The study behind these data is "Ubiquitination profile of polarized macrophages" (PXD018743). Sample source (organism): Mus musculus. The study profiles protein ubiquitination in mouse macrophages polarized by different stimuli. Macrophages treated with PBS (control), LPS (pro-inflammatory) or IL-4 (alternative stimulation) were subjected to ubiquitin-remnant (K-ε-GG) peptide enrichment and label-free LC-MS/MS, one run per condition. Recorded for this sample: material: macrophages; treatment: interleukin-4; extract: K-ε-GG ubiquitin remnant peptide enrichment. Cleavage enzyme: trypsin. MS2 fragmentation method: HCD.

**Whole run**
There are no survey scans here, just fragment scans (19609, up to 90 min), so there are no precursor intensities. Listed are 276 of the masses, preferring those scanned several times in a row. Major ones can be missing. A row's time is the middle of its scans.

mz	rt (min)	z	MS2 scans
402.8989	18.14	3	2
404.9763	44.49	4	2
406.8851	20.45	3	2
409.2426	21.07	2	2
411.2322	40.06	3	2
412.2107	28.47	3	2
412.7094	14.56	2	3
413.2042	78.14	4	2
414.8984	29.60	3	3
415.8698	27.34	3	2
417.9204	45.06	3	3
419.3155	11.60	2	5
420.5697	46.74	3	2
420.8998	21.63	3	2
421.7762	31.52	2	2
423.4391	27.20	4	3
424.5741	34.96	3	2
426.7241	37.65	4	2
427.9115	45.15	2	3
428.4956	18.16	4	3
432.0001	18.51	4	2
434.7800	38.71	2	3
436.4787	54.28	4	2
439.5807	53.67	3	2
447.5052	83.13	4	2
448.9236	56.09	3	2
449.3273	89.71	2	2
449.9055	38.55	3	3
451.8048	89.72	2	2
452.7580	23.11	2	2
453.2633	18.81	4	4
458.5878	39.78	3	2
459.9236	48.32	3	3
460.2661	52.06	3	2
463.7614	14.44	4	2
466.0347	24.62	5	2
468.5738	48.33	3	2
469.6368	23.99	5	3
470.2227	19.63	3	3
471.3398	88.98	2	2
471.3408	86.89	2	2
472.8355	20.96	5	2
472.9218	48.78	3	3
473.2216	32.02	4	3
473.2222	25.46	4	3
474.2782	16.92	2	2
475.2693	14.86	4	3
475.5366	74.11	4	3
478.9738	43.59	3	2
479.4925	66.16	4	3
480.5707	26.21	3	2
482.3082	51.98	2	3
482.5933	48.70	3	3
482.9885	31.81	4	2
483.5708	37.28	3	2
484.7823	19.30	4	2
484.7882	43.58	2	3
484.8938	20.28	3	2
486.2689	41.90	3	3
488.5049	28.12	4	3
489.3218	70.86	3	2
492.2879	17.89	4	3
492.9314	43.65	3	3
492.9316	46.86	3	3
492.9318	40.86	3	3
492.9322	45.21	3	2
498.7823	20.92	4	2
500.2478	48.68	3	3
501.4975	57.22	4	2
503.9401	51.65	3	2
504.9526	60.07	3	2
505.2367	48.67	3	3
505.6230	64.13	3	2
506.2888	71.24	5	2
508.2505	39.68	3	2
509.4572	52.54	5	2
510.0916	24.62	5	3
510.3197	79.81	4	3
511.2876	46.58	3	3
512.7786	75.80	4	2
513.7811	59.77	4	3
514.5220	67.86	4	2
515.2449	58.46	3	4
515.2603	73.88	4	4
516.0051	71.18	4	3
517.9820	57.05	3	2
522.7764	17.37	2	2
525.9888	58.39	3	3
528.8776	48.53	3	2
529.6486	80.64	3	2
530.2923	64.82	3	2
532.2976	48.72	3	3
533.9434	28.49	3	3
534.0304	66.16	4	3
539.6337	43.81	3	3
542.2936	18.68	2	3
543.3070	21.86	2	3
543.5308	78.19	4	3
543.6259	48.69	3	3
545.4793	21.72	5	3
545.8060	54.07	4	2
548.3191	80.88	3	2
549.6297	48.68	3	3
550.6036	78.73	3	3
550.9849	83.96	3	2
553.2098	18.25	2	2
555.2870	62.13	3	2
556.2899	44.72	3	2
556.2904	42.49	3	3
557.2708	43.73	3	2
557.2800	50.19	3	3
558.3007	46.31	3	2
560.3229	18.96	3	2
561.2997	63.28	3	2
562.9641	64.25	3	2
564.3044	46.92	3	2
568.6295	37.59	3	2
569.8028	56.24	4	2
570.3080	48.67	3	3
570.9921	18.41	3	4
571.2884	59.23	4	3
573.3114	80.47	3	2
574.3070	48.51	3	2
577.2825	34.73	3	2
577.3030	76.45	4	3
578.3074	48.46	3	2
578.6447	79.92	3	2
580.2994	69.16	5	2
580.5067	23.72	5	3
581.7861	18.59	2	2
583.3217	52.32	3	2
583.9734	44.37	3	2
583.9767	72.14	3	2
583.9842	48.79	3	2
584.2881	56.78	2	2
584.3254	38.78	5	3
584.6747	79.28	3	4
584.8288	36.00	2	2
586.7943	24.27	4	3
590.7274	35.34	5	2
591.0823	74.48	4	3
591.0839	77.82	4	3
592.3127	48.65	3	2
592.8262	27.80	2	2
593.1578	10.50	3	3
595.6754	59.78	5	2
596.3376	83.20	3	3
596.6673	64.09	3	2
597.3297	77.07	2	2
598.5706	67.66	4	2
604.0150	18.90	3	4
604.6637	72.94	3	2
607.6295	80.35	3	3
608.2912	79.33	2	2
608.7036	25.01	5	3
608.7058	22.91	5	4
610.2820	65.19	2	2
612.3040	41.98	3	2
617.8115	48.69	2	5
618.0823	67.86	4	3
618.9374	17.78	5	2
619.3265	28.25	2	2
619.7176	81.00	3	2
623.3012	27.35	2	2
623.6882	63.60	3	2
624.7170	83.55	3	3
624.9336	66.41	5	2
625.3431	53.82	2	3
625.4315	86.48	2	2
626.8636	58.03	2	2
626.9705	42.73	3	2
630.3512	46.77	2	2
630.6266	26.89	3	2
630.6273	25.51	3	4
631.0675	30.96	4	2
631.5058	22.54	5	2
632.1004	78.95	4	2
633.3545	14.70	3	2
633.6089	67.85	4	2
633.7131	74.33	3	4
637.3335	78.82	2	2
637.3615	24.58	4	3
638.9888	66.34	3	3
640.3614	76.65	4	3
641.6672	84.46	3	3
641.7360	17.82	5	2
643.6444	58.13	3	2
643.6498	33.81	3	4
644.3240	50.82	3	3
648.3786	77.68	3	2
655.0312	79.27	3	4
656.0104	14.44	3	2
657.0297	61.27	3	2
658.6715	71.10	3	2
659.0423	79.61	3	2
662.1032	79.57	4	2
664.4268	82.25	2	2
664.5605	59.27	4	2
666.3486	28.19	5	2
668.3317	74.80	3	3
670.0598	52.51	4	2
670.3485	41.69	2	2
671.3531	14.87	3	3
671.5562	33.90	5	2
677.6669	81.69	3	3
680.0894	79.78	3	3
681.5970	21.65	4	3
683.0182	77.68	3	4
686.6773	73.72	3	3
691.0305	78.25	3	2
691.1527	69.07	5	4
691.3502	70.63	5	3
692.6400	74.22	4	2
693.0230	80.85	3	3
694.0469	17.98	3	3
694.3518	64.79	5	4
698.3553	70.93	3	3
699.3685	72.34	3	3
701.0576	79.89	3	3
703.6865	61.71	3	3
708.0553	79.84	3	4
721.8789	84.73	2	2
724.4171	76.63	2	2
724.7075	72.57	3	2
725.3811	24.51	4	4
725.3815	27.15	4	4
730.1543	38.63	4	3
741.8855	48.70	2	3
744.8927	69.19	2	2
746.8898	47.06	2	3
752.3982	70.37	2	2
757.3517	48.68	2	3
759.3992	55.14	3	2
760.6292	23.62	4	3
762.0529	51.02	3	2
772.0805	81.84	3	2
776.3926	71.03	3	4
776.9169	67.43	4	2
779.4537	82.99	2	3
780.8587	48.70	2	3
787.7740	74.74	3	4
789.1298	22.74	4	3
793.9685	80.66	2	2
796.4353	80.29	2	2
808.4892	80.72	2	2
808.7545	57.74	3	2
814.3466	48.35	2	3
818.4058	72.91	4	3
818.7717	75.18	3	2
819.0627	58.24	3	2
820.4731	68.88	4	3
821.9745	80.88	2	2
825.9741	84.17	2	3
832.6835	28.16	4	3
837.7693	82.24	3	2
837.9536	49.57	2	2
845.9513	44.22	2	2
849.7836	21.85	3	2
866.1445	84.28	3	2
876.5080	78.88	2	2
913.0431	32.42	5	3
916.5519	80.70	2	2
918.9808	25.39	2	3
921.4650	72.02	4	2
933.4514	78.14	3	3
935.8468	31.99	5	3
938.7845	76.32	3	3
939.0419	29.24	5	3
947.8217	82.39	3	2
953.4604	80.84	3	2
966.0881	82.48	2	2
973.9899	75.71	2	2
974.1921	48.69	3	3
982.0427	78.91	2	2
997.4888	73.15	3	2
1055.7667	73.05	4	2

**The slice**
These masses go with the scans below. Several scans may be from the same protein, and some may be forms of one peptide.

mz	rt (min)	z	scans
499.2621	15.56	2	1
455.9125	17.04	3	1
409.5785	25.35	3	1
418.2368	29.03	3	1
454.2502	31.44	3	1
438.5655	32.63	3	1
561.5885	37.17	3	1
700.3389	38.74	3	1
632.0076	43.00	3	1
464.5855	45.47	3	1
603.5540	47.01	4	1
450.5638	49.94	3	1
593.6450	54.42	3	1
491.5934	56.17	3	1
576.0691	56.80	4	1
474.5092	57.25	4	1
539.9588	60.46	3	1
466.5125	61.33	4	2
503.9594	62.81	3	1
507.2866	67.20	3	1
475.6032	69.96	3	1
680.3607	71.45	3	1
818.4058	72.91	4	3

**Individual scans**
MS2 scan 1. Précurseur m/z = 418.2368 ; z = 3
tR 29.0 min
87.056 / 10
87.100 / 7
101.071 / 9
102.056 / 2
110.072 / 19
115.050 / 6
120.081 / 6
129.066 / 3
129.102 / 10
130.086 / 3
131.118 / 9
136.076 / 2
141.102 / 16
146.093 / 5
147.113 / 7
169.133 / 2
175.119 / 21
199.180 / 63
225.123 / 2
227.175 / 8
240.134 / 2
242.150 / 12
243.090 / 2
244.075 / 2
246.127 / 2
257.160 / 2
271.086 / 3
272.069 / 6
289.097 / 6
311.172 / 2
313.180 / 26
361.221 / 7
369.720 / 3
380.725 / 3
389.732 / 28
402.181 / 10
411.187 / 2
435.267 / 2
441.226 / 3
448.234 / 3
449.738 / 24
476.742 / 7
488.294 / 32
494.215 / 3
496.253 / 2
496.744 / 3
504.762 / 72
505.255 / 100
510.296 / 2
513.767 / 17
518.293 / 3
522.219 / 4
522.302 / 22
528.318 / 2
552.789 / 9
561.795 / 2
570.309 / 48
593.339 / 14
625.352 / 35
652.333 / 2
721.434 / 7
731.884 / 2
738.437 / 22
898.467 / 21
Peak labels: 101.071 imm. Q | 110.072 imm. H | 175.119 y1+ | 199.180 a2+ | 227.175 b2+ | 242.150 internal-LQ | 289.097 internal-QC(+57.02) | 313.180 y4++ | 369.720 y5++ | 402.181 internal-LQC(+57.02) | 441.226 y6-NH3++ | 449.738 y6++ | 488.294 y3+ | 505.255 y7-NH3++ | 513.767 y7++ | 561.795 y8-NH3++ | 570.309 y8++ | 625.352 y4+ | 738.437 y5+ | 898.467 y6+
Best candidate: LLQC(+57.02)LHAK(+114.04)R, probability 99%

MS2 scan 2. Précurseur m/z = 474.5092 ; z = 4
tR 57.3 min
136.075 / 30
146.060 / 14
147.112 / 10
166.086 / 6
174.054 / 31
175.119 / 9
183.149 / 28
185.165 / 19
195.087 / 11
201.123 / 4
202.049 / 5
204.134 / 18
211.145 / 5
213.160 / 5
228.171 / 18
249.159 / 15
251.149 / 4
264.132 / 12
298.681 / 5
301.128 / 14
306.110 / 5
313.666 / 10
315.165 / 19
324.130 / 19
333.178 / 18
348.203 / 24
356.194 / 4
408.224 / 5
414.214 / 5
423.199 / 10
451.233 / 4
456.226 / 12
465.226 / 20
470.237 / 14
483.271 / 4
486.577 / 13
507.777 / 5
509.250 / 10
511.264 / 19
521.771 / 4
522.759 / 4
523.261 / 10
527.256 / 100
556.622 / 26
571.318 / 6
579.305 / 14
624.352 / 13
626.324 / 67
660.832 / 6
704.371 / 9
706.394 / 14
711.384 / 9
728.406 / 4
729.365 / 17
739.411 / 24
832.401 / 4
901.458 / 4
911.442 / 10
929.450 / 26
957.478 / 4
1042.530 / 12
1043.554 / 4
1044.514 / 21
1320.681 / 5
Peak labels: 136.075 imm. Y | 147.112 y1+ | 185.165 internal-LV-CO | 195.087 internal-GH | 201.123 internal-IS | 204.134 y2+ | 211.145 b2-NH3+ | 213.160 internal-LV | 228.171 b2+ | 251.149 internal-LH | 264.132 y5++ | 301.128 internal-HY | 306.110 internal-SW(+31.99) | 313.666 y6++ | 315.165 y3-H2O+ | 324.130 internal-GHE | 333.178 y3+ | 348.203 internal-PLH | 414.214 internal-LHY | 423.199 internal-VGHE | 470.237 y4+ | 486.577 y12+++ | 509.250 y5-H2O+ | 511.264 internal-PLHY | 522.759 y9++ | 527.256 y5+ | 556.622 y14+++ | 579.305 y10++ | 624.352 internal-PLHYI | 626.324 y6+ | 660.832 y11++ | 711.384 internal-PLHYIS | 729.365 y12++ | 739.411 y7+ | 957.478 y8+ | 1044.514 y9+
Best candidate: VKPLHYISW(+31.99)LVGHEGK, probability 90%

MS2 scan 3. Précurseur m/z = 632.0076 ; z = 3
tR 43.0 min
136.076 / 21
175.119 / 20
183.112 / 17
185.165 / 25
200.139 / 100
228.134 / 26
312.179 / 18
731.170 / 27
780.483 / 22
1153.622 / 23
Peak labels: 175.119 y1+ | 200.139 a2+ | 228.134 b2+ | 312.179 y2+ | 780.483 y5+ | 1153.622 y8+
Best candidate: NLQGQTVC(+57.02)NVK(+114.04)LLHR, probability 90%

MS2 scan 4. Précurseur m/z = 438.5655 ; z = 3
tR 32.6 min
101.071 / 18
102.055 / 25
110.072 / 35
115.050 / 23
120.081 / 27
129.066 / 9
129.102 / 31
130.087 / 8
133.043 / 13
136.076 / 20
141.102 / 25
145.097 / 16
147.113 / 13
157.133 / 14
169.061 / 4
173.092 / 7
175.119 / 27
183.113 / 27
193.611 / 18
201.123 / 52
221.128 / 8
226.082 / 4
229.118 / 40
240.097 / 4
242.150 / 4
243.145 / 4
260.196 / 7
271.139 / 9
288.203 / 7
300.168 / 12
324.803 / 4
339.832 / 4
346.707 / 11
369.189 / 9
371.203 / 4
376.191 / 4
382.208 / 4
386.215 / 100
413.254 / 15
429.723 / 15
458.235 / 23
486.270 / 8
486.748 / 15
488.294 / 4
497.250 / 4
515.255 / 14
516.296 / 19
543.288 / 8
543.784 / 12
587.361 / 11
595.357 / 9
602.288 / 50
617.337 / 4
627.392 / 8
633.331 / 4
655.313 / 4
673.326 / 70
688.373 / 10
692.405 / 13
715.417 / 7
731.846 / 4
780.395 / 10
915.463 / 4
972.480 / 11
Peak labels: 102.055 imm. E | 175.119 y1+ | 193.611 y3++ | 201.123 a2+ | 229.118 b2+ | 300.168 internal-GK(+114.04) | 369.189 y3-NH3+ | 371.203 internal-GK(+114.04)A | 386.215 y3+ | 458.235 y7++ | 486.748 y8++ | 497.250 y4-H2O+ | 515.255 y4+ | 543.288 y9++ | 602.288 y5+ | 655.313 y6-H2O+ | 673.326 y6+ | 915.463 y7+ | 972.480 y8+
Best candidate: IDLGK(+114.04)ASEPNR, probability 99%

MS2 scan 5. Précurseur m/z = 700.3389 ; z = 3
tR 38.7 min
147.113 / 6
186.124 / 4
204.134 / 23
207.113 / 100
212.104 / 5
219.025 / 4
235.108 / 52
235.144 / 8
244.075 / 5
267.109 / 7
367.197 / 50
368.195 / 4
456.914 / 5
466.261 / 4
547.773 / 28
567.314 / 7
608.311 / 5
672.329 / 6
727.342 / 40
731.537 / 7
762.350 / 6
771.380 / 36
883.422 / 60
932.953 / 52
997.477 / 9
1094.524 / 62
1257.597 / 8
Peak labels: 147.113 y1+ | 186.124 y2-H2O+ | 204.134 y2+ | 207.113 a2+ | 212.104 internal-PN | 235.108 b2+ | 267.109 internal-EH | 367.197 y3+ | 368.195 internal-PNGV | 466.261 y4+ | 547.773 y10++ | 567.314 y5+ | 608.311 internal-VK(+114.04)EH | 727.342 y6+ | 762.350 y13++ | 932.953 y15++ | 997.477 y9+ | 1094.524 y10+ | 1257.597 y11+
Best candidate: AYVK(+114.04)EHYPNGVC(+57.02)TVYGK, probability 99%

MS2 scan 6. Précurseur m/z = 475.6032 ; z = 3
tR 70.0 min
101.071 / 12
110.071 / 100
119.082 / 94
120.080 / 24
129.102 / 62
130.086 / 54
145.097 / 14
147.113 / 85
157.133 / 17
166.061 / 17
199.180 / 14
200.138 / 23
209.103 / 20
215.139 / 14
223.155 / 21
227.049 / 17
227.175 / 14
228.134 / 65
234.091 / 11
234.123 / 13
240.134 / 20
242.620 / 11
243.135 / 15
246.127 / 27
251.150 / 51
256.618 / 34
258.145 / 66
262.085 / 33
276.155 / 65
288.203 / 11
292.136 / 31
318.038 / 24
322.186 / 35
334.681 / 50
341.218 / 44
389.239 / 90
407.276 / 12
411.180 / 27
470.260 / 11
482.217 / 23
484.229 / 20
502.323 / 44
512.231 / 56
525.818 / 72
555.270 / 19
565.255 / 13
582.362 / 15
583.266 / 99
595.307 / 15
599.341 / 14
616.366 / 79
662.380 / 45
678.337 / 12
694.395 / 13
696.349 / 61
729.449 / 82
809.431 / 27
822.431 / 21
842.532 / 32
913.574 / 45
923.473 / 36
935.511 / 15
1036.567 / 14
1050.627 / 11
Peak labels: 110.071 imm. H | 129.102 y1-H2O+ | 130.086 y1-NH3+ | 147.113 y1+ | 199.180 internal-IL-CO | 200.138 internal-LN-CO | 209.103 internal-HA | 215.139 internal-LE-CO | 223.155 internal-LH-CO | 227.175 internal-IL | 228.134 internal-LN | 234.091 a2+ | 243.135 internal-LE | 251.150 internal-LH | 256.618 b4++ | 258.145 y2-H2O+ | 262.085 b2+ | 276.155 y2+ | 292.136 b5++ | 322.186 internal-LHA | 341.218 internal-ILN | 389.239 y3+ | 411.180 internal-C(+57.02)LH | 470.260 internal-NILE | 482.217 internal-C(+57.02)LHA | 502.323 y4+ | 512.231 b4+ | 525.818 y9++ | 555.270 a5+ | 565.255 b5-H2O+ | 582.362 y10++ | 583.266 b5+ | 599.341 y5-NH3+ | 616.366 y5+ | 662.380 y11++ | 678.337 b6-H2O+ | 696.349 b6+ | 729.449 y6+ | 809.431 b7+ | 842.532 y7+ | 913.574 y8+ | 923.473 b8+ | 1036.567 b9+ | 1050.627 y9+
Best candidate: TC(+57.02)LHAILNILEK, probability 99%

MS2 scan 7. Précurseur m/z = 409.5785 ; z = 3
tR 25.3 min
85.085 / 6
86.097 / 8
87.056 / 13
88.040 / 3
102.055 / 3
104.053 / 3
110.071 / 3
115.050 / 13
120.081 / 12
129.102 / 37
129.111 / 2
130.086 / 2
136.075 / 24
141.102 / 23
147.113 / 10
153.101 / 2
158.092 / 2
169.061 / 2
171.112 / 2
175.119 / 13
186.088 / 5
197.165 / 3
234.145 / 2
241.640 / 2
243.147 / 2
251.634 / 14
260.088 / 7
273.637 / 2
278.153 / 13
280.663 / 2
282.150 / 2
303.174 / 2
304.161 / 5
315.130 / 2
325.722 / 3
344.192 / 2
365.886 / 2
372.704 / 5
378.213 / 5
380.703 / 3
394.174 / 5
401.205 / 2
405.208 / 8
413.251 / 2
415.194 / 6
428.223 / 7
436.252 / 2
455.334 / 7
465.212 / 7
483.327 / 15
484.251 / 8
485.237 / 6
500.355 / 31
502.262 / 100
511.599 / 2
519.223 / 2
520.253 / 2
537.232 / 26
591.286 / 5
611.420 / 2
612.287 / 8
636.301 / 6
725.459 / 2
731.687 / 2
Peak labels: 86.097 imm. L/I | 102.055 imm. E | 158.092 y1-NH3+ | 175.119 y1+ | 251.634 y4++ | 304.161 y2+ | 372.704 y5++ | 405.208 y3+ | 413.251 internal-GLK(+114.04) | 455.334 a5+ | 483.327 b5+ | 484.251 y4-H2O+ | 485.237 y4-NH3+ | 502.262 y4+ | 725.459 b6+
Best candidate: KLAGLK(+114.04)PTER, probability 99%

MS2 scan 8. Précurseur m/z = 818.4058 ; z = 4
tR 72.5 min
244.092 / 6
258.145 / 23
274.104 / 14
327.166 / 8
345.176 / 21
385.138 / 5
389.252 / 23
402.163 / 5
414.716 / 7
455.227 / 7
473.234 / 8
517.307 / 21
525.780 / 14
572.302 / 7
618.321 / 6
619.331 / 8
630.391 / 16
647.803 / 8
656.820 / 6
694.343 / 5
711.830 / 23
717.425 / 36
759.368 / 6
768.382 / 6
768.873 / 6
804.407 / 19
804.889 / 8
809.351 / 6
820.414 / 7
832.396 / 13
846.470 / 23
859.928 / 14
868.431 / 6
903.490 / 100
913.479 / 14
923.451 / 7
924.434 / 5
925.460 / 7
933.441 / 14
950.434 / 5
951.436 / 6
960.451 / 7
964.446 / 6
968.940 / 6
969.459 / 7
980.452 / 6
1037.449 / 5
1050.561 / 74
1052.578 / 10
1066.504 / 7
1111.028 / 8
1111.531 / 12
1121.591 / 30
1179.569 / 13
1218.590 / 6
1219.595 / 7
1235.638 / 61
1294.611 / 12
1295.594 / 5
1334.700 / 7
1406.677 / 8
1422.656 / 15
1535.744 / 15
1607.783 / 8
Peak labels: 244.092 internal-DQ | 258.145 b3+ | 274.104 internal-SDA | 327.166 b4-H2O+ | 345.176 b4+ | 389.252 y2+ | 402.163 internal-QSDA | 455.227 b5-H2O+ | 473.234 b5+ | 517.307 y3+ | 525.780 y8++ | 572.302 b6+ | 618.321 y10++ | 630.391 y4+ | 647.803 b12++ | 711.830 b13++ | 717.425 y5+ | 759.368 b14-H2O++ | 768.382 b14++ | 804.407 y14++ | 832.396 b15++ | 846.470 y6+ | 859.928 y15-NH3++ | 868.431 y15++ | 903.490 y7+ | 924.434 b17-H2O++ | 933.441 b17++ | 960.451 b18-NH3++ | 968.940 b18++ | 1050.561 y8+ | 1066.504 b10+ | 1111.028 b21++ | 1111.531 b21++ isotope | 1121.591 y9+ | 1179.569 b11+ | 1218.590 y10-NH3+ | 1219.595 y10-NH3+ isotope | 1235.638 y10+ | 1294.611 b12+ | 1334.700 y11+ | 1422.656 b13+ | 1535.744 b14+ | 1607.783 y14+
Best candidate: SGLSQVNQHDIDQLQSDAVNAFGESLQK(+114.04)K, probability 99%

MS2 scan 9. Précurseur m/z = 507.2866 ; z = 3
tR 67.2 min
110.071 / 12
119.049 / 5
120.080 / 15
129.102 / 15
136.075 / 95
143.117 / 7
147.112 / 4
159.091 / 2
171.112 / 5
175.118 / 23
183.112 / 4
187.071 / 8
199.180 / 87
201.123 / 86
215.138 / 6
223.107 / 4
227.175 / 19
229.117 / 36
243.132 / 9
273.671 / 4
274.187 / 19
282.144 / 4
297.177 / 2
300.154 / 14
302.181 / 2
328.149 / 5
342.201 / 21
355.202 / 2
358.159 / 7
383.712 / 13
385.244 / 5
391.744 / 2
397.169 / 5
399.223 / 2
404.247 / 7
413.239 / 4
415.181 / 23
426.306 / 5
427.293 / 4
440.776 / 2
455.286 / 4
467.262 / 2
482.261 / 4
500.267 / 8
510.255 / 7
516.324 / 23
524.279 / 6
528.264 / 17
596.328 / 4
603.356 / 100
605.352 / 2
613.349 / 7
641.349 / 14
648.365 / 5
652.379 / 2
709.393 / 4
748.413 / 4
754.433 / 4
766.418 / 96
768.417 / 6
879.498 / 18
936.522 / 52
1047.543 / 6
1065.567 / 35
Peak labels: 136.075 imm. Y | 143.117 internal-GL-CO | 171.112 internal-GL | 175.118 y1+ | 187.071 internal-EG | 199.180 a2+ | 201.123 internal-LD-CO | 215.138 internal-IE-CO | 227.175 b2+ | 229.117 internal-LD | 243.132 internal-IE | 274.187 y2+ | 282.144 internal-IEG-H2O | 300.154 internal-IEG | 302.181 y4++ | 342.201 b3+ | 358.159 internal-DIE | 383.712 y5++ | 413.239 internal-IEGL | 415.181 internal-DIEG | 427.293 a4+ | 455.286 b4+ | 516.324 y3+ | 524.279 y8-H2O++ | 603.356 y4+ | 613.349 a6+ | 641.349 b6+ | 748.413 y5-H2O+ | 754.433 b7+ | 766.418 y5+ | 879.498 y6+ | 936.522 y7+ | 1065.567 y8+
Best candidate: LLDIEGLYSK(+114.04)VR, probability 99%

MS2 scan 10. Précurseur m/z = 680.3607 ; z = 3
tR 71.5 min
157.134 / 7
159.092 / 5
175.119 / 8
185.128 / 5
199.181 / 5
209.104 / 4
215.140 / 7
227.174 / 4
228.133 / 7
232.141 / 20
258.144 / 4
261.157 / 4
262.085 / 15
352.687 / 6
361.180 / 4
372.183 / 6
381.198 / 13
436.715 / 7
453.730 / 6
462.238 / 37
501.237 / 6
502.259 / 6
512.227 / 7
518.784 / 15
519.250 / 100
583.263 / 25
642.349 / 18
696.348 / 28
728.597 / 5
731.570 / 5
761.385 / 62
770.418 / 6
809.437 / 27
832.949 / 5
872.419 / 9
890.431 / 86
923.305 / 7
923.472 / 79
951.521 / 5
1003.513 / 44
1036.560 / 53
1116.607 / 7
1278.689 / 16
Relative to scan 6, the neutral mass is about 614.27 Da heavier. The peaks in common include scan 6's b2+, b4+, b5+, b6+, b7+, b8+ and b9+. Moved by the same mass, divided by the ion's charge: that scan's y1+ to 761.385 (y6+ here), y2+ to 890.431 (y7+ here), y3+ to 1003.513 (y8+ here), y4+ to 1116.607 (y9+ here), y9++ to 832.949 (y14++ here).
Peak labels: 157.134 internal-AI-CO | 175.119 y1+ | 185.128 internal-AI | 199.181 internal-IL-CO | 209.104 internal-HA | 227.174 internal-IL | 228.133 internal-LN | 232.141 y2+ | 262.085 b2+ | 361.180 y3+ | 381.198 y6++ | 436.715 y7-H2O++ | 453.730 b8-NH3++ | 501.237 y5-H2O+ | 502.259 y8++ | 512.227 b4+ | 518.784 b9++ | 519.250 y5+ | 583.263 b5+ | 696.348 b6+ | 761.385 y6+ | 809.437 b7+ | 832.949 y14++ | 872.419 y7-H2O+ | 890.431 y7+ | 923.472 b8+ | 1003.513 y8+ | 1036.560 b9+ | 1116.607 y9+ | 1278.689 b11+
Best candidate: TC(+57.02)LHAILNILEK(+114.04)GTEGR, probability 99%

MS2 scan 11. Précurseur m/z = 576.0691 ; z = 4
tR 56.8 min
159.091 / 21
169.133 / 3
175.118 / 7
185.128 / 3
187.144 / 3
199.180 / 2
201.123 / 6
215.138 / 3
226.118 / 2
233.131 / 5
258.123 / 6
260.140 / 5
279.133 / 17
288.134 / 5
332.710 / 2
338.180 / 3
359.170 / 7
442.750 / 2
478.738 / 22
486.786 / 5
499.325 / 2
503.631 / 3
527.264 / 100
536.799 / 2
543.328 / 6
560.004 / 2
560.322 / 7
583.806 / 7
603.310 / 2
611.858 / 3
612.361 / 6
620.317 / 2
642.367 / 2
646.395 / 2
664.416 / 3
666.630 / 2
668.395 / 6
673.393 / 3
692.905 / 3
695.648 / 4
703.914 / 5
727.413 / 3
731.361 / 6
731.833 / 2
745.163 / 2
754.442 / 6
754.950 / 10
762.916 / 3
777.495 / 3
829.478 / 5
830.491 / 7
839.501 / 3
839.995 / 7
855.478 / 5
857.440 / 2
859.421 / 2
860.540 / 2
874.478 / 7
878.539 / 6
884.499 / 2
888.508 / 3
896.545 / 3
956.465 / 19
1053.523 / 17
Peak labels: 159.091 imm. W | 175.118 y1+ | 185.128 internal-AL | 187.144 internal-LT-CO | 215.138 internal-LT | 226.118 internal-PQ | 258.123 internal-WA | 260.140 internal-TW-CO | 288.134 internal-TW | 332.710 b6++ | 338.180 y2+ | 359.170 internal-TWA | 478.738 y7++ | 527.264 y8++ | 583.806 y9++ | 603.310 y4+ | 646.395 b6-H2O+ | 664.416 b6+ | 673.393 b12++ | 731.361 y5+ | 777.495 b7+ | 859.421 y6+ | 860.540 b8-H2O+ | 878.539 b8+ | 956.465 y7+ | 1053.523 y8+
Best candidate: KIHALTITWALPPQQQHYR, probability 99%

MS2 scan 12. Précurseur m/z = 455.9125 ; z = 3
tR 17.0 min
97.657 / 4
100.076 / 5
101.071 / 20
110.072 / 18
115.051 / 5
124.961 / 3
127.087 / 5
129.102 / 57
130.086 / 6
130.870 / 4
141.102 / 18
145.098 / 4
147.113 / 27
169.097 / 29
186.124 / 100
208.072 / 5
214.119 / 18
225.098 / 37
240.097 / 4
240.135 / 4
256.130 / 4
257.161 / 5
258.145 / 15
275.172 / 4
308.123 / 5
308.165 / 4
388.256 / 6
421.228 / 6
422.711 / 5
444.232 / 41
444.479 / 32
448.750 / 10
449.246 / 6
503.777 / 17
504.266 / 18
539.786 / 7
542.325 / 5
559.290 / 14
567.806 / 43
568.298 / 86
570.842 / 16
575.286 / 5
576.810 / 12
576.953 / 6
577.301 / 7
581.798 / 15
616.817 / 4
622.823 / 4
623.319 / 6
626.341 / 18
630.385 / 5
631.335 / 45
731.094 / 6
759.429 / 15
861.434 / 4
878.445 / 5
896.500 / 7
Peak labels: 101.071 imm. Q | 110.072 imm. H | 129.102 y1-H2O+ | 130.086 y1-NH3+ | 147.113 y1+ | 186.124 a2+ | 214.119 b2+ | 257.161 y2-H2O+ | 258.145 y2-NH3+ | 275.172 y2+ | 388.256 y3+ | 448.750 y6++ | 503.777 y7-H2O++ | 504.266 y7-NH3++ | 567.806 y8-H2O++ | 568.298 y8-NH3++ | 576.810 y8++ | 626.341 y9++ | 630.385 y4+ | 759.429 y5+ | 896.500 y6+
Best candidate: NVQQHEK(+114.04)IQK, probability 99%

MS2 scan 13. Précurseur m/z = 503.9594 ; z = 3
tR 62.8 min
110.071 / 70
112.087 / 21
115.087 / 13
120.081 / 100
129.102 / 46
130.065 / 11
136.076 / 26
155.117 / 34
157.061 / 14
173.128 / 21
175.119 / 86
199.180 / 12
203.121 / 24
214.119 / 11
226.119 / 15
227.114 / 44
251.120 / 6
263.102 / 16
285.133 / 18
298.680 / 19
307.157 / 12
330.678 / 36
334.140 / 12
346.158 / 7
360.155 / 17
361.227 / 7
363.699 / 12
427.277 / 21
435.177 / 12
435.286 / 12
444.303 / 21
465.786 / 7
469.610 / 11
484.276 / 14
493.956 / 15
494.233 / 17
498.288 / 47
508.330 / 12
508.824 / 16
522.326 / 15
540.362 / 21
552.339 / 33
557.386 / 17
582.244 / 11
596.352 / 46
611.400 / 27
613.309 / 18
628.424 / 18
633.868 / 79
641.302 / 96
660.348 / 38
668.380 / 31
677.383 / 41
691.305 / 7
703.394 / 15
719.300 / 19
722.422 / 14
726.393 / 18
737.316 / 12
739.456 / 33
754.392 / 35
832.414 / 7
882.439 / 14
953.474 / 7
Peak labels: 112.087 imm. R-NH3 | 120.081 imm. F | 136.076 imm. Y | 175.119 y1+ | 227.114 b2-NH3+ | 427.277 y3-NH3+ | 435.286 y7++ | 444.303 y3+ | 494.233 b4+ | 498.288 parent-NH3+++ | 508.824 y8++ | 540.362 y4-NH3+ | 552.339 y9++ | 557.386 y4+ | 611.400 y5-NH3+ | 613.309 a5+ | 628.424 y5+ | 633.868 y10++ | 641.302 b5+ | 668.380 b11++ | 726.393 a6+ | 739.456 y6-NH3+ | 754.392 b6+ | 882.439 b7+ | 953.474 b8+
Best candidate: SRYSFIQALIRR, probability 99%

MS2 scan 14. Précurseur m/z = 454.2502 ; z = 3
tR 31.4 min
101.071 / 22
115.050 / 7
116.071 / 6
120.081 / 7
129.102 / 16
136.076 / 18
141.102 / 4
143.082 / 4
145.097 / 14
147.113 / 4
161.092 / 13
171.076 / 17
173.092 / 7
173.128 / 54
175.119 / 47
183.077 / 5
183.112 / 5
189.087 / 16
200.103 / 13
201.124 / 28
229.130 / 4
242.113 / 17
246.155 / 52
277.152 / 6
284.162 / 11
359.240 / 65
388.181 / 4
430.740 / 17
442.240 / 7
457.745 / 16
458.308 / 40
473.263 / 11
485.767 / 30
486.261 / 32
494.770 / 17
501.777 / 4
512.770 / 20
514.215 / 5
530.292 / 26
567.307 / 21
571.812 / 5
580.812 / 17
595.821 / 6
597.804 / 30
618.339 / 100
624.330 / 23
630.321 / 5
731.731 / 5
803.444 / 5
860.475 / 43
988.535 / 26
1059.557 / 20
Peak labels: 101.071 imm. Q | 145.097 internal-TA-CO | 161.092 internal-ST-CO | 171.076 internal-ST-H2O | 173.092 internal-TA | 173.128 a2+ | 175.119 y1+ | 183.112 b2-H2O+ | 189.087 internal-ST | 200.103 internal-AQ | 201.124 b2+ | 229.130 y2-NH3+ | 246.155 y2+ | 284.162 b3-H2O+ | 359.240 y3+ | 388.181 internal-STAQ | 430.740 y6++ | 442.240 internal-AQK(+114.04) | 458.308 y4+ | 486.261 y7-NH3++ | 494.770 y7++ | 530.292 y8++ | 571.812 y9-H2O++ | 580.812 y9++ | 618.339 y5+ | 624.330 y10++ | 860.475 y6+ | 988.535 y7+
Best candidate: ISTAQK(+114.04)C(+57.02)VLAR, probability 99%

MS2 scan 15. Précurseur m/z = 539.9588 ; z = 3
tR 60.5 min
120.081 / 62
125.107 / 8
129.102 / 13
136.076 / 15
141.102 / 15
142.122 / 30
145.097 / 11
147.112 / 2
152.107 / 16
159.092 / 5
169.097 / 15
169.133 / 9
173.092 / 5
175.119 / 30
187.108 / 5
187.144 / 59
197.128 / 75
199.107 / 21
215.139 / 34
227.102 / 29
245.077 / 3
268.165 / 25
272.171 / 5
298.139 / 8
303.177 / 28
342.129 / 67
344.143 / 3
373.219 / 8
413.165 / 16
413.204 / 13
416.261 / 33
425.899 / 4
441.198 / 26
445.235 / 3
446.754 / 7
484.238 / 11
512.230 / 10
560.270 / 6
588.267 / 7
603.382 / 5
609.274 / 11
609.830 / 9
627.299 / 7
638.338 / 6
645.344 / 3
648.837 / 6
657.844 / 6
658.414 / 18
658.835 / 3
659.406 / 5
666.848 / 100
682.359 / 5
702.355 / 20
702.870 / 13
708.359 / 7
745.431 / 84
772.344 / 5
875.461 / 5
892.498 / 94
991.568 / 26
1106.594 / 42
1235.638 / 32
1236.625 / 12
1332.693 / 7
Peak labels: 120.081 imm. F | 141.102 internal-AP-CO | 145.097 internal-TA-CO | 169.097 internal-AP | 173.092 internal-TA | 175.119 y1+ | 187.144 a2+ | 197.128 b2-H2O+ | 199.107 internal-PE-CO | 215.139 b2+ | 227.102 internal-PE | 245.077 internal-ED | 268.165 b3-H2O+ | 298.139 internal-APE | 303.177 y2+ | 342.129 internal-PED | 344.143 internal-EDV | 373.219 y5++ | 413.165 internal-APED | 416.261 y3+ | 441.198 internal-PEDV | 446.754 y6++ | 588.267 internal-PEDVF | 627.299 b6+ | 657.844 y10-H2O++ | 666.848 y10++ | 708.359 b7-H2O+ | 745.431 y5+ | 892.498 y6+ | 991.568 y7+ | 1106.594 y8+ | 1235.638 y9+ | 1332.693 y10+
Best candidate: LTAPEDVFSK(+114.04)LQR, probability 99%

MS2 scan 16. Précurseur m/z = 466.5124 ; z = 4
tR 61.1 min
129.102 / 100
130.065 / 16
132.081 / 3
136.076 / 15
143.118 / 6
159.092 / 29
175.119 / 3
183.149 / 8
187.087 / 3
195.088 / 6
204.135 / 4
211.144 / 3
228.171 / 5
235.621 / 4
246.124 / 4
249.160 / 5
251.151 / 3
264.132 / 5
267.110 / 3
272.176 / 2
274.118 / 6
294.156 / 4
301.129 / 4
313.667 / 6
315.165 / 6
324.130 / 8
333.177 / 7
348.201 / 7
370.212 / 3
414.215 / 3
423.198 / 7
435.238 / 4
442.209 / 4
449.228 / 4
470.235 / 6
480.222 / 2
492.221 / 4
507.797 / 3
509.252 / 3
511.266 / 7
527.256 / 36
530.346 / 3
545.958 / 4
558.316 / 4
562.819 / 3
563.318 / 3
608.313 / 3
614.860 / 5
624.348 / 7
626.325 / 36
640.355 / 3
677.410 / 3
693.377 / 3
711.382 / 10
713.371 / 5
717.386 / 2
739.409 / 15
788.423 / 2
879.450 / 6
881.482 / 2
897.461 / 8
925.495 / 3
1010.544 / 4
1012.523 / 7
Relative to scan 2, this peptide measures about 31.99 Da lighter. Recurring here: that scan's y2+, y3+, y4+, y5+, y5++, y6+, y6++ and y7+. Shifted by that mass, divided by the ion's charge: that scan's y8+ to 925.495, y9+ to 1012.523, y12++ to 713.371, y14+++ to 545.958.
Peak labels: 129.102 y1-H2O+ | 136.076 imm. Y | 159.092 imm. W | 195.088 internal-GH | 204.135 y2+ | 211.144 b2-NH3+ | 228.171 b2+ | 235.621 y4++ | 246.124 internal-SW-CO | 251.151 internal-LH | 264.132 y5++ | 267.110 internal-HE | 274.118 internal-SW | 294.156 internal-VGH | 301.129 internal-HY | 313.667 y6++ | 315.165 y3-H2O+ | 324.130 internal-GHE | 333.177 y3+ | 348.201 internal-PLH | 370.212 y7++ | 414.215 internal-LHY | 423.198 internal-VGHE | 470.235 y4+ | 509.252 y5-H2O+ | 511.266 internal-PLHY | 527.256 y5+ | 545.958 y14+++ | 562.819 b9++ | 563.318 b9++ isotope | 608.313 y6-H2O+ | 624.348 internal-PLHYI | 626.325 y6+ | 711.382 internal-PLHYIS | 713.371 y12++ | 739.409 y7+ | 925.495 y8+ | 1012.523 y9+
Best candidate: VKPLHYISWLVGHEGK, probability 99%

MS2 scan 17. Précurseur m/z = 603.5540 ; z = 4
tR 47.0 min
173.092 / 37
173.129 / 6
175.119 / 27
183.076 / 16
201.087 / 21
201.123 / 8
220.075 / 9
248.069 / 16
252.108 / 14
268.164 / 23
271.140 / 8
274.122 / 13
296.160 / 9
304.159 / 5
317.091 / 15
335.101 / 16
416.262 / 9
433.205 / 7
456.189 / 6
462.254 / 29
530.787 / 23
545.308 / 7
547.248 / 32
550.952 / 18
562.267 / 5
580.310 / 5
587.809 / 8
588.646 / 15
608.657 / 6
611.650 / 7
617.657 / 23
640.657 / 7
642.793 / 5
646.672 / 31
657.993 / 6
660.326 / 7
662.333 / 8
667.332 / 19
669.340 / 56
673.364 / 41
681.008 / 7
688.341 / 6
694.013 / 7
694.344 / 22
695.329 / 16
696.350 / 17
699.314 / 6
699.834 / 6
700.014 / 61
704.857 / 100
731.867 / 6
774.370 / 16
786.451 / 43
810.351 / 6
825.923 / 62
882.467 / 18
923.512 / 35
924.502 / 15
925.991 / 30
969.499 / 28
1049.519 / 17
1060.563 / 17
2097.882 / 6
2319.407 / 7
Peak labels: 173.092 a2+ | 173.129 internal-SL-CO | 175.119 y1+ | 183.076 b2-H2O+ | 201.087 b2+ | 201.123 internal-SL | 220.075 internal-C(+57.02)S-CO | 248.069 internal-C(+57.02)S | 252.108 internal-NH | 274.122 internal-IC(+57.02) | 296.160 b3-H2O+ | 317.091 internal-C(+57.02)SS-H2O | 335.101 internal-C(+57.02)SS | 416.262 y3+ | 456.189 b4-H2O+ | 462.254 y7++ | 530.787 y8++ | 545.308 y4+ | 550.952 y12+++ | 587.809 y9++ | 588.646 y13+++ | 617.657 y14+++ | 646.672 y15+++ | 660.326 y10-H2O++ | 669.340 y10++ | 673.364 y5+ | 696.350 y11-NH3++ | 700.014 y16+++ | 704.857 y11++ | 786.451 y6+ | 825.923 y12++ | 882.467 y13++ | 923.512 y7+ | 925.991 y14++ | 969.499 y15++ | 1049.519 y16++ | 1060.563 y8+
Best candidate: EAIC(+57.02)SSLK(+114.04)AYNHHIQELQR, probability 99%

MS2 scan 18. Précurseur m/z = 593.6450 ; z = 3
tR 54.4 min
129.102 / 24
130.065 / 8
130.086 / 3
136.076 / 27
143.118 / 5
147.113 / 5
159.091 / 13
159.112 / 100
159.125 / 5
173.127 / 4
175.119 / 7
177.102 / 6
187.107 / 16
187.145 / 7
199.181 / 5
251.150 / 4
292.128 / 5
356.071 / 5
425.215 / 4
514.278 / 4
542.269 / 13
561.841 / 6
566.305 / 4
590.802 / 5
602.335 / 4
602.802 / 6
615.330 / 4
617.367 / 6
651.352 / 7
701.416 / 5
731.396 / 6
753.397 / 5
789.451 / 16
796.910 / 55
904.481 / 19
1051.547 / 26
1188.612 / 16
Peak labels: 159.112 a2+ | 175.119 y1+ | 187.107 b2+ | 251.150 internal-LH | 292.128 internal-SGF | 617.367 y4+ | 651.352 y10++ | 753.397 y12++ | 789.451 y6+ | 796.910 y13++ | 904.481 y7+ | 1051.547 y8+ | 1188.612 y9+
Best candidate: SVSGFLHFDTATK(+114.04)VR, probability 99%

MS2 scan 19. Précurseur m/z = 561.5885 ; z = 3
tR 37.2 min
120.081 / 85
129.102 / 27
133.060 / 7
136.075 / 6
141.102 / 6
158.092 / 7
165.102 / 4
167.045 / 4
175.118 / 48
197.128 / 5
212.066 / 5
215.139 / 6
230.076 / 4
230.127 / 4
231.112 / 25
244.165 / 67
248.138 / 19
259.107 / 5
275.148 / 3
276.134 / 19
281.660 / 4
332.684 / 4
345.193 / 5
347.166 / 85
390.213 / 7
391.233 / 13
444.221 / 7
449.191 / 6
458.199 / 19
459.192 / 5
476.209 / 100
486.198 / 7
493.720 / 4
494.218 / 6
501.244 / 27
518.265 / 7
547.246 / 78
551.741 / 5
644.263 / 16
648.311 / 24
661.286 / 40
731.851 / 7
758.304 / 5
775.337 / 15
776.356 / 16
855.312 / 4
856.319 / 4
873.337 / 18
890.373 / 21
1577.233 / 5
Peak labels: 120.081 imm. F | 158.092 y1-NH3+ | 175.118 y1+ | 230.076 internal-DN | 248.138 a2+ | 259.107 b2-NH3+ | 276.134 b2+ | 347.166 y3+ | 390.213 internal-FK(+114.04) | 458.199 y4-H2O+ | 476.209 y4+ | 501.244 b3-NH3+ | 518.265 b3+ | 547.246 y5+ | 644.263 y6-NH3+ | 648.311 b4-NH3+ | 661.286 y6+ | 758.304 y7-NH3+ | 775.337 y7+ | 873.337 y8-NH3+
Best candidate: QFK(+114.04)FQDNNAEGDR, probability 99%

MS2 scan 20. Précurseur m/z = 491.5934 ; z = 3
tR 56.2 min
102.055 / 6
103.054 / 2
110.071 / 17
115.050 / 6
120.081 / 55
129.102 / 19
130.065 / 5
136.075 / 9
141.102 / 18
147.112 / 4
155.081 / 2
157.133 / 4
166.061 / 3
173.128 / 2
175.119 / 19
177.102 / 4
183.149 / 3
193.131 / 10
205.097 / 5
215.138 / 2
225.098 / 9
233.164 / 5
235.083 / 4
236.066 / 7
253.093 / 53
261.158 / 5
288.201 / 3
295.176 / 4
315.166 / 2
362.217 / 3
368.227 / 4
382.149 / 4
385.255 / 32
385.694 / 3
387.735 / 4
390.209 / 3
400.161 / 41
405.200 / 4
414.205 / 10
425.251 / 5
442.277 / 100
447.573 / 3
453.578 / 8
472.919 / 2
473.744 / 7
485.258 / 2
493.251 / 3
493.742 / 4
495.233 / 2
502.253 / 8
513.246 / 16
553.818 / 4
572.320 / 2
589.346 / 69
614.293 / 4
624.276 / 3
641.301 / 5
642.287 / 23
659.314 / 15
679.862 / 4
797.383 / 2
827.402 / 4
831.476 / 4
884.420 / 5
Peak labels: 102.055 imm. E | 110.071 imm. H | 120.081 imm. F | 155.081 internal-GP | 175.119 y1+ | 177.102 internal-FG-CO | 193.131 y3++ | 205.097 internal-FG | 225.098 a2+ | 233.164 internal-FL-CO | 235.083 b2-H2O+ | 253.093 b2+ | 261.158 internal-FL | 288.201 y2+ | 295.176 y5++ | 368.227 y3-NH3+ | 382.149 b3-H2O+ | 385.255 y3+ | 400.161 b3+ | 425.251 y4-NH3+ | 442.277 y4+ | 495.233 b4-H2O+ | 513.246 b4+ | 572.320 y5-NH3+ | 589.346 y5+ | 614.293 a5+ | 624.276 b5-H2O+ | 642.287 b5+ | 831.476 y6+ | 884.420 b6+
Best candidate: DHFLEK(+114.04)FGPLR, probability 99%

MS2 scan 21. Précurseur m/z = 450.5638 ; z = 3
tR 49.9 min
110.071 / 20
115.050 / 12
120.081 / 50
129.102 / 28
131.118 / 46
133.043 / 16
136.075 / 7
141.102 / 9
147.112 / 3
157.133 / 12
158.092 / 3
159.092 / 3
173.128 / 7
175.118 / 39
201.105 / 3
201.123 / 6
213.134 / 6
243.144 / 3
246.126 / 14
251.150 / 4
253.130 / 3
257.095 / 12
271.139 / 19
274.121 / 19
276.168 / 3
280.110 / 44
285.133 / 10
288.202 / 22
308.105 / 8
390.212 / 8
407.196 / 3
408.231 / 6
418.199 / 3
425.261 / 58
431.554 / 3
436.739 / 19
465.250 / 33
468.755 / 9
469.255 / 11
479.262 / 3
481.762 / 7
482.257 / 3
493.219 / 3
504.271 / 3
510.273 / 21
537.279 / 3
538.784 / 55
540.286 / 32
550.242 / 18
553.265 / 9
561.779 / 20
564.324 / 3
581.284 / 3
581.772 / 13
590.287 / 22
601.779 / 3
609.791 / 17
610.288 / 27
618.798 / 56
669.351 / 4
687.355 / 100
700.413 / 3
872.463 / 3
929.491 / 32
Peak labels: 110.071 imm. H | 120.081 imm. F | 133.043 imm. C(cam) | 158.092 y1-NH3+ | 175.118 y1+ | 213.134 y3++ | 246.126 a2+ | 251.150 internal-HL | 274.121 b2+ | 280.110 internal-C(+57.02)F-CO | 288.202 y2+ | 308.105 internal-C(+57.02)F | 390.212 internal-FK(+114.04) | 408.231 y3-NH3+ | 425.261 y3+ | 465.250 y6++ | 537.279 internal-FK(+114.04)F | 538.784 y7++ | 540.286 y4+ | 550.242 internal-C(+57.02)FK(+114.04) | 609.791 y8-H2O++ | 610.288 y8-NH3++ | 618.798 y8++ | 669.351 y5-H2O+ | 687.355 y5+ | 929.491 y6+
Best candidate: IC(+57.02)FK(+114.04)FDHLR, probability 99%

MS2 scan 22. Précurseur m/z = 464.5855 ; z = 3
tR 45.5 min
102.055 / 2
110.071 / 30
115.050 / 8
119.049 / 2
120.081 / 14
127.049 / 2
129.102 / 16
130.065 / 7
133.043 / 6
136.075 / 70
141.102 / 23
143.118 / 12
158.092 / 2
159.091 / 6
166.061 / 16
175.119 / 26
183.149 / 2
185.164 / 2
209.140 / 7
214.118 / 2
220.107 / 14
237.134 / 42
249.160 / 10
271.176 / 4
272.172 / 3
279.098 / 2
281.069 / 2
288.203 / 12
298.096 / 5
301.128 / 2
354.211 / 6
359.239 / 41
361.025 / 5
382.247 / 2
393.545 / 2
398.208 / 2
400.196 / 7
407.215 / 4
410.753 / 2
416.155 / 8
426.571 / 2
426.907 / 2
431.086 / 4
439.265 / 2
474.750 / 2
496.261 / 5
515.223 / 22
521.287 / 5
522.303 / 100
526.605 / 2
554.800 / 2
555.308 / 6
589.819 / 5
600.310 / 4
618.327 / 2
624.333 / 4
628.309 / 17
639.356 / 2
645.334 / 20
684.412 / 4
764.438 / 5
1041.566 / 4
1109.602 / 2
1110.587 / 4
Peak labels: 110.071 imm. H | 136.075 imm. Y | 158.092 y1-NH3+ | 175.119 y1+ | 209.140 a2+ | 237.134 b2+ | 271.176 y2-NH3+ | 279.098 internal-YD | 288.203 y2+ | 301.128 internal-HY | 359.239 y3+ | 400.196 b3+ | 416.155 internal-HYD | 439.265 y6++ | 515.223 b4+ | 522.303 y4+ | 600.310 b9-H2O++ | 628.309 b5+ | 764.438 y5+
Best candidate: VHYDLK(+114.04)YALR, probability 99%

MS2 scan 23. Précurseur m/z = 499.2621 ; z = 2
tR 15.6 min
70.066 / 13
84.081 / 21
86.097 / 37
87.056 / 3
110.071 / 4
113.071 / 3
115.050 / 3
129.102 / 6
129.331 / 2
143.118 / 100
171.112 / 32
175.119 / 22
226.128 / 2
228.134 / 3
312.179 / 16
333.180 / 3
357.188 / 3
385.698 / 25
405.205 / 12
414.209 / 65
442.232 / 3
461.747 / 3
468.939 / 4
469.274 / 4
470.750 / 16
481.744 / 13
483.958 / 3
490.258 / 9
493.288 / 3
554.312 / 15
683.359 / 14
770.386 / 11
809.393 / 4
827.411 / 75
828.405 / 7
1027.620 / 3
Peak labels: 86.097 imm. L/I | 110.071 imm. H | 143.118 a2+ | 171.112 b2+ | 175.119 y1+ | 228.134 b3+ | 312.179 y2+ | 333.180 y4-H2O++ | 385.698 y5++ | 405.205 y6-H2O++ | 414.209 y6++ | 461.747 y7-H2O++ | 470.750 y7++ | 490.258 parent-H2O++ | 554.312 y3+ | 683.359 y4+ | 770.386 y5+ | 809.393 y6-H2O+ | 827.411 y6+
Best candidate: GLGSEK(+114.04)HR, probability 99%

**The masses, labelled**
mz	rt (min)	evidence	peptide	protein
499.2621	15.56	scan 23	GLGSEK(+114.04)HR	Nup205
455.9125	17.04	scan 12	NVQQHEK(+114.04)IQK	Nup205
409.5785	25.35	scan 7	KLAGLK(+114.04)PTER	Vps18
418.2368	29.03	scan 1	LLQC(+57.02)LHAK(+114.04)R	Nup205
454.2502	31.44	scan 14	ISTAQK(+114.04)C(+57.02)VLAR	Nup205
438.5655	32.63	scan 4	IDLGK(+114.04)ASEPNR	Vps18
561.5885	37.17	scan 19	QFK(+114.04)FQDNNAEGDR	Nup205
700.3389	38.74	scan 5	AYVK(+114.04)EHYPNGVC(+57.02)TVYGK	Capza2
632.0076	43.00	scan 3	NLQGQTVC(+57.02)NVK(+114.04)LLHR	Nup205
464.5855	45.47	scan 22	VHYDLK(+114.04)YALR	Vps18
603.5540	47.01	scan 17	EAIC(+57.02)SSLK(+114.04)AYNHHIQELQR	Vps18
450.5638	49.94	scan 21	IC(+57.02)FK(+114.04)FDHLR	Capza2
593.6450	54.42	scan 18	SVSGFLHFDTATK(+114.04)VR	Nup205
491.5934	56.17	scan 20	DHFLEK(+114.04)FGPLR	Vps18
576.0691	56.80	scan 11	KIHALTITWALPPQQQHYR	Nrdc
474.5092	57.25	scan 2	VKPLHYISW(+31.99)LVGHEGK	Nrdc
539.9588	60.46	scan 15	LTAPEDVFSK(+114.04)LQR	Nup205
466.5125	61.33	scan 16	VKPLHYISWLVGHEGK	Nrdc
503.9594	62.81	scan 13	SRYSFIQALIRR	Nup205
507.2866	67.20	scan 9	LLDIEGLYSK(+114.04)VR	Nup205
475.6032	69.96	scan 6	TC(+57.02)LHAILNILEK	Nup205
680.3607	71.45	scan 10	TC(+57.02)LHAILNILEK(+114.04)GTEGR	Nup205
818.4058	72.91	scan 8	SGLSQVNQHDIDQLQSDAVNAFGESLQK(+114.04)K	Nup205

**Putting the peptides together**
- Scans 1, 3, 6, 8, 9, 10, 12, 13, 14, 15, 18, 19 and 23: 13 peptides of MKIAA0225 protein (Nup205, Q6ZQG1). These scans cover residues 119-128, 266-273, 1090-1106, 1224-1238, 1279-1293, 1331-1339, 1511-1523, 1789-1801, 1926-1936 and 2005-2057 of its 2067 residues.
- Scans 2, 11 and 16: 2 peptides of Nardilysin (Nrdc, Q8BHG1). These scans cover residues 447-481 of its 1161 residues.
- Scans 4, 7, 17, 20 and 22: 5 peptides of Vacuolar protein sorting-associated protein 18 homolog (Vps18, Q8R307). These scans cover residues 79-89, 357-367, 476-485, 693-702 and 803-821 of its 973 residues.
- Scans 5 and 21: 2 peptides of F-actin-capping protein subunit alpha-2 (Capza2, P47754). These scans cover residues 94-102 and 130-146 of its 286 residues.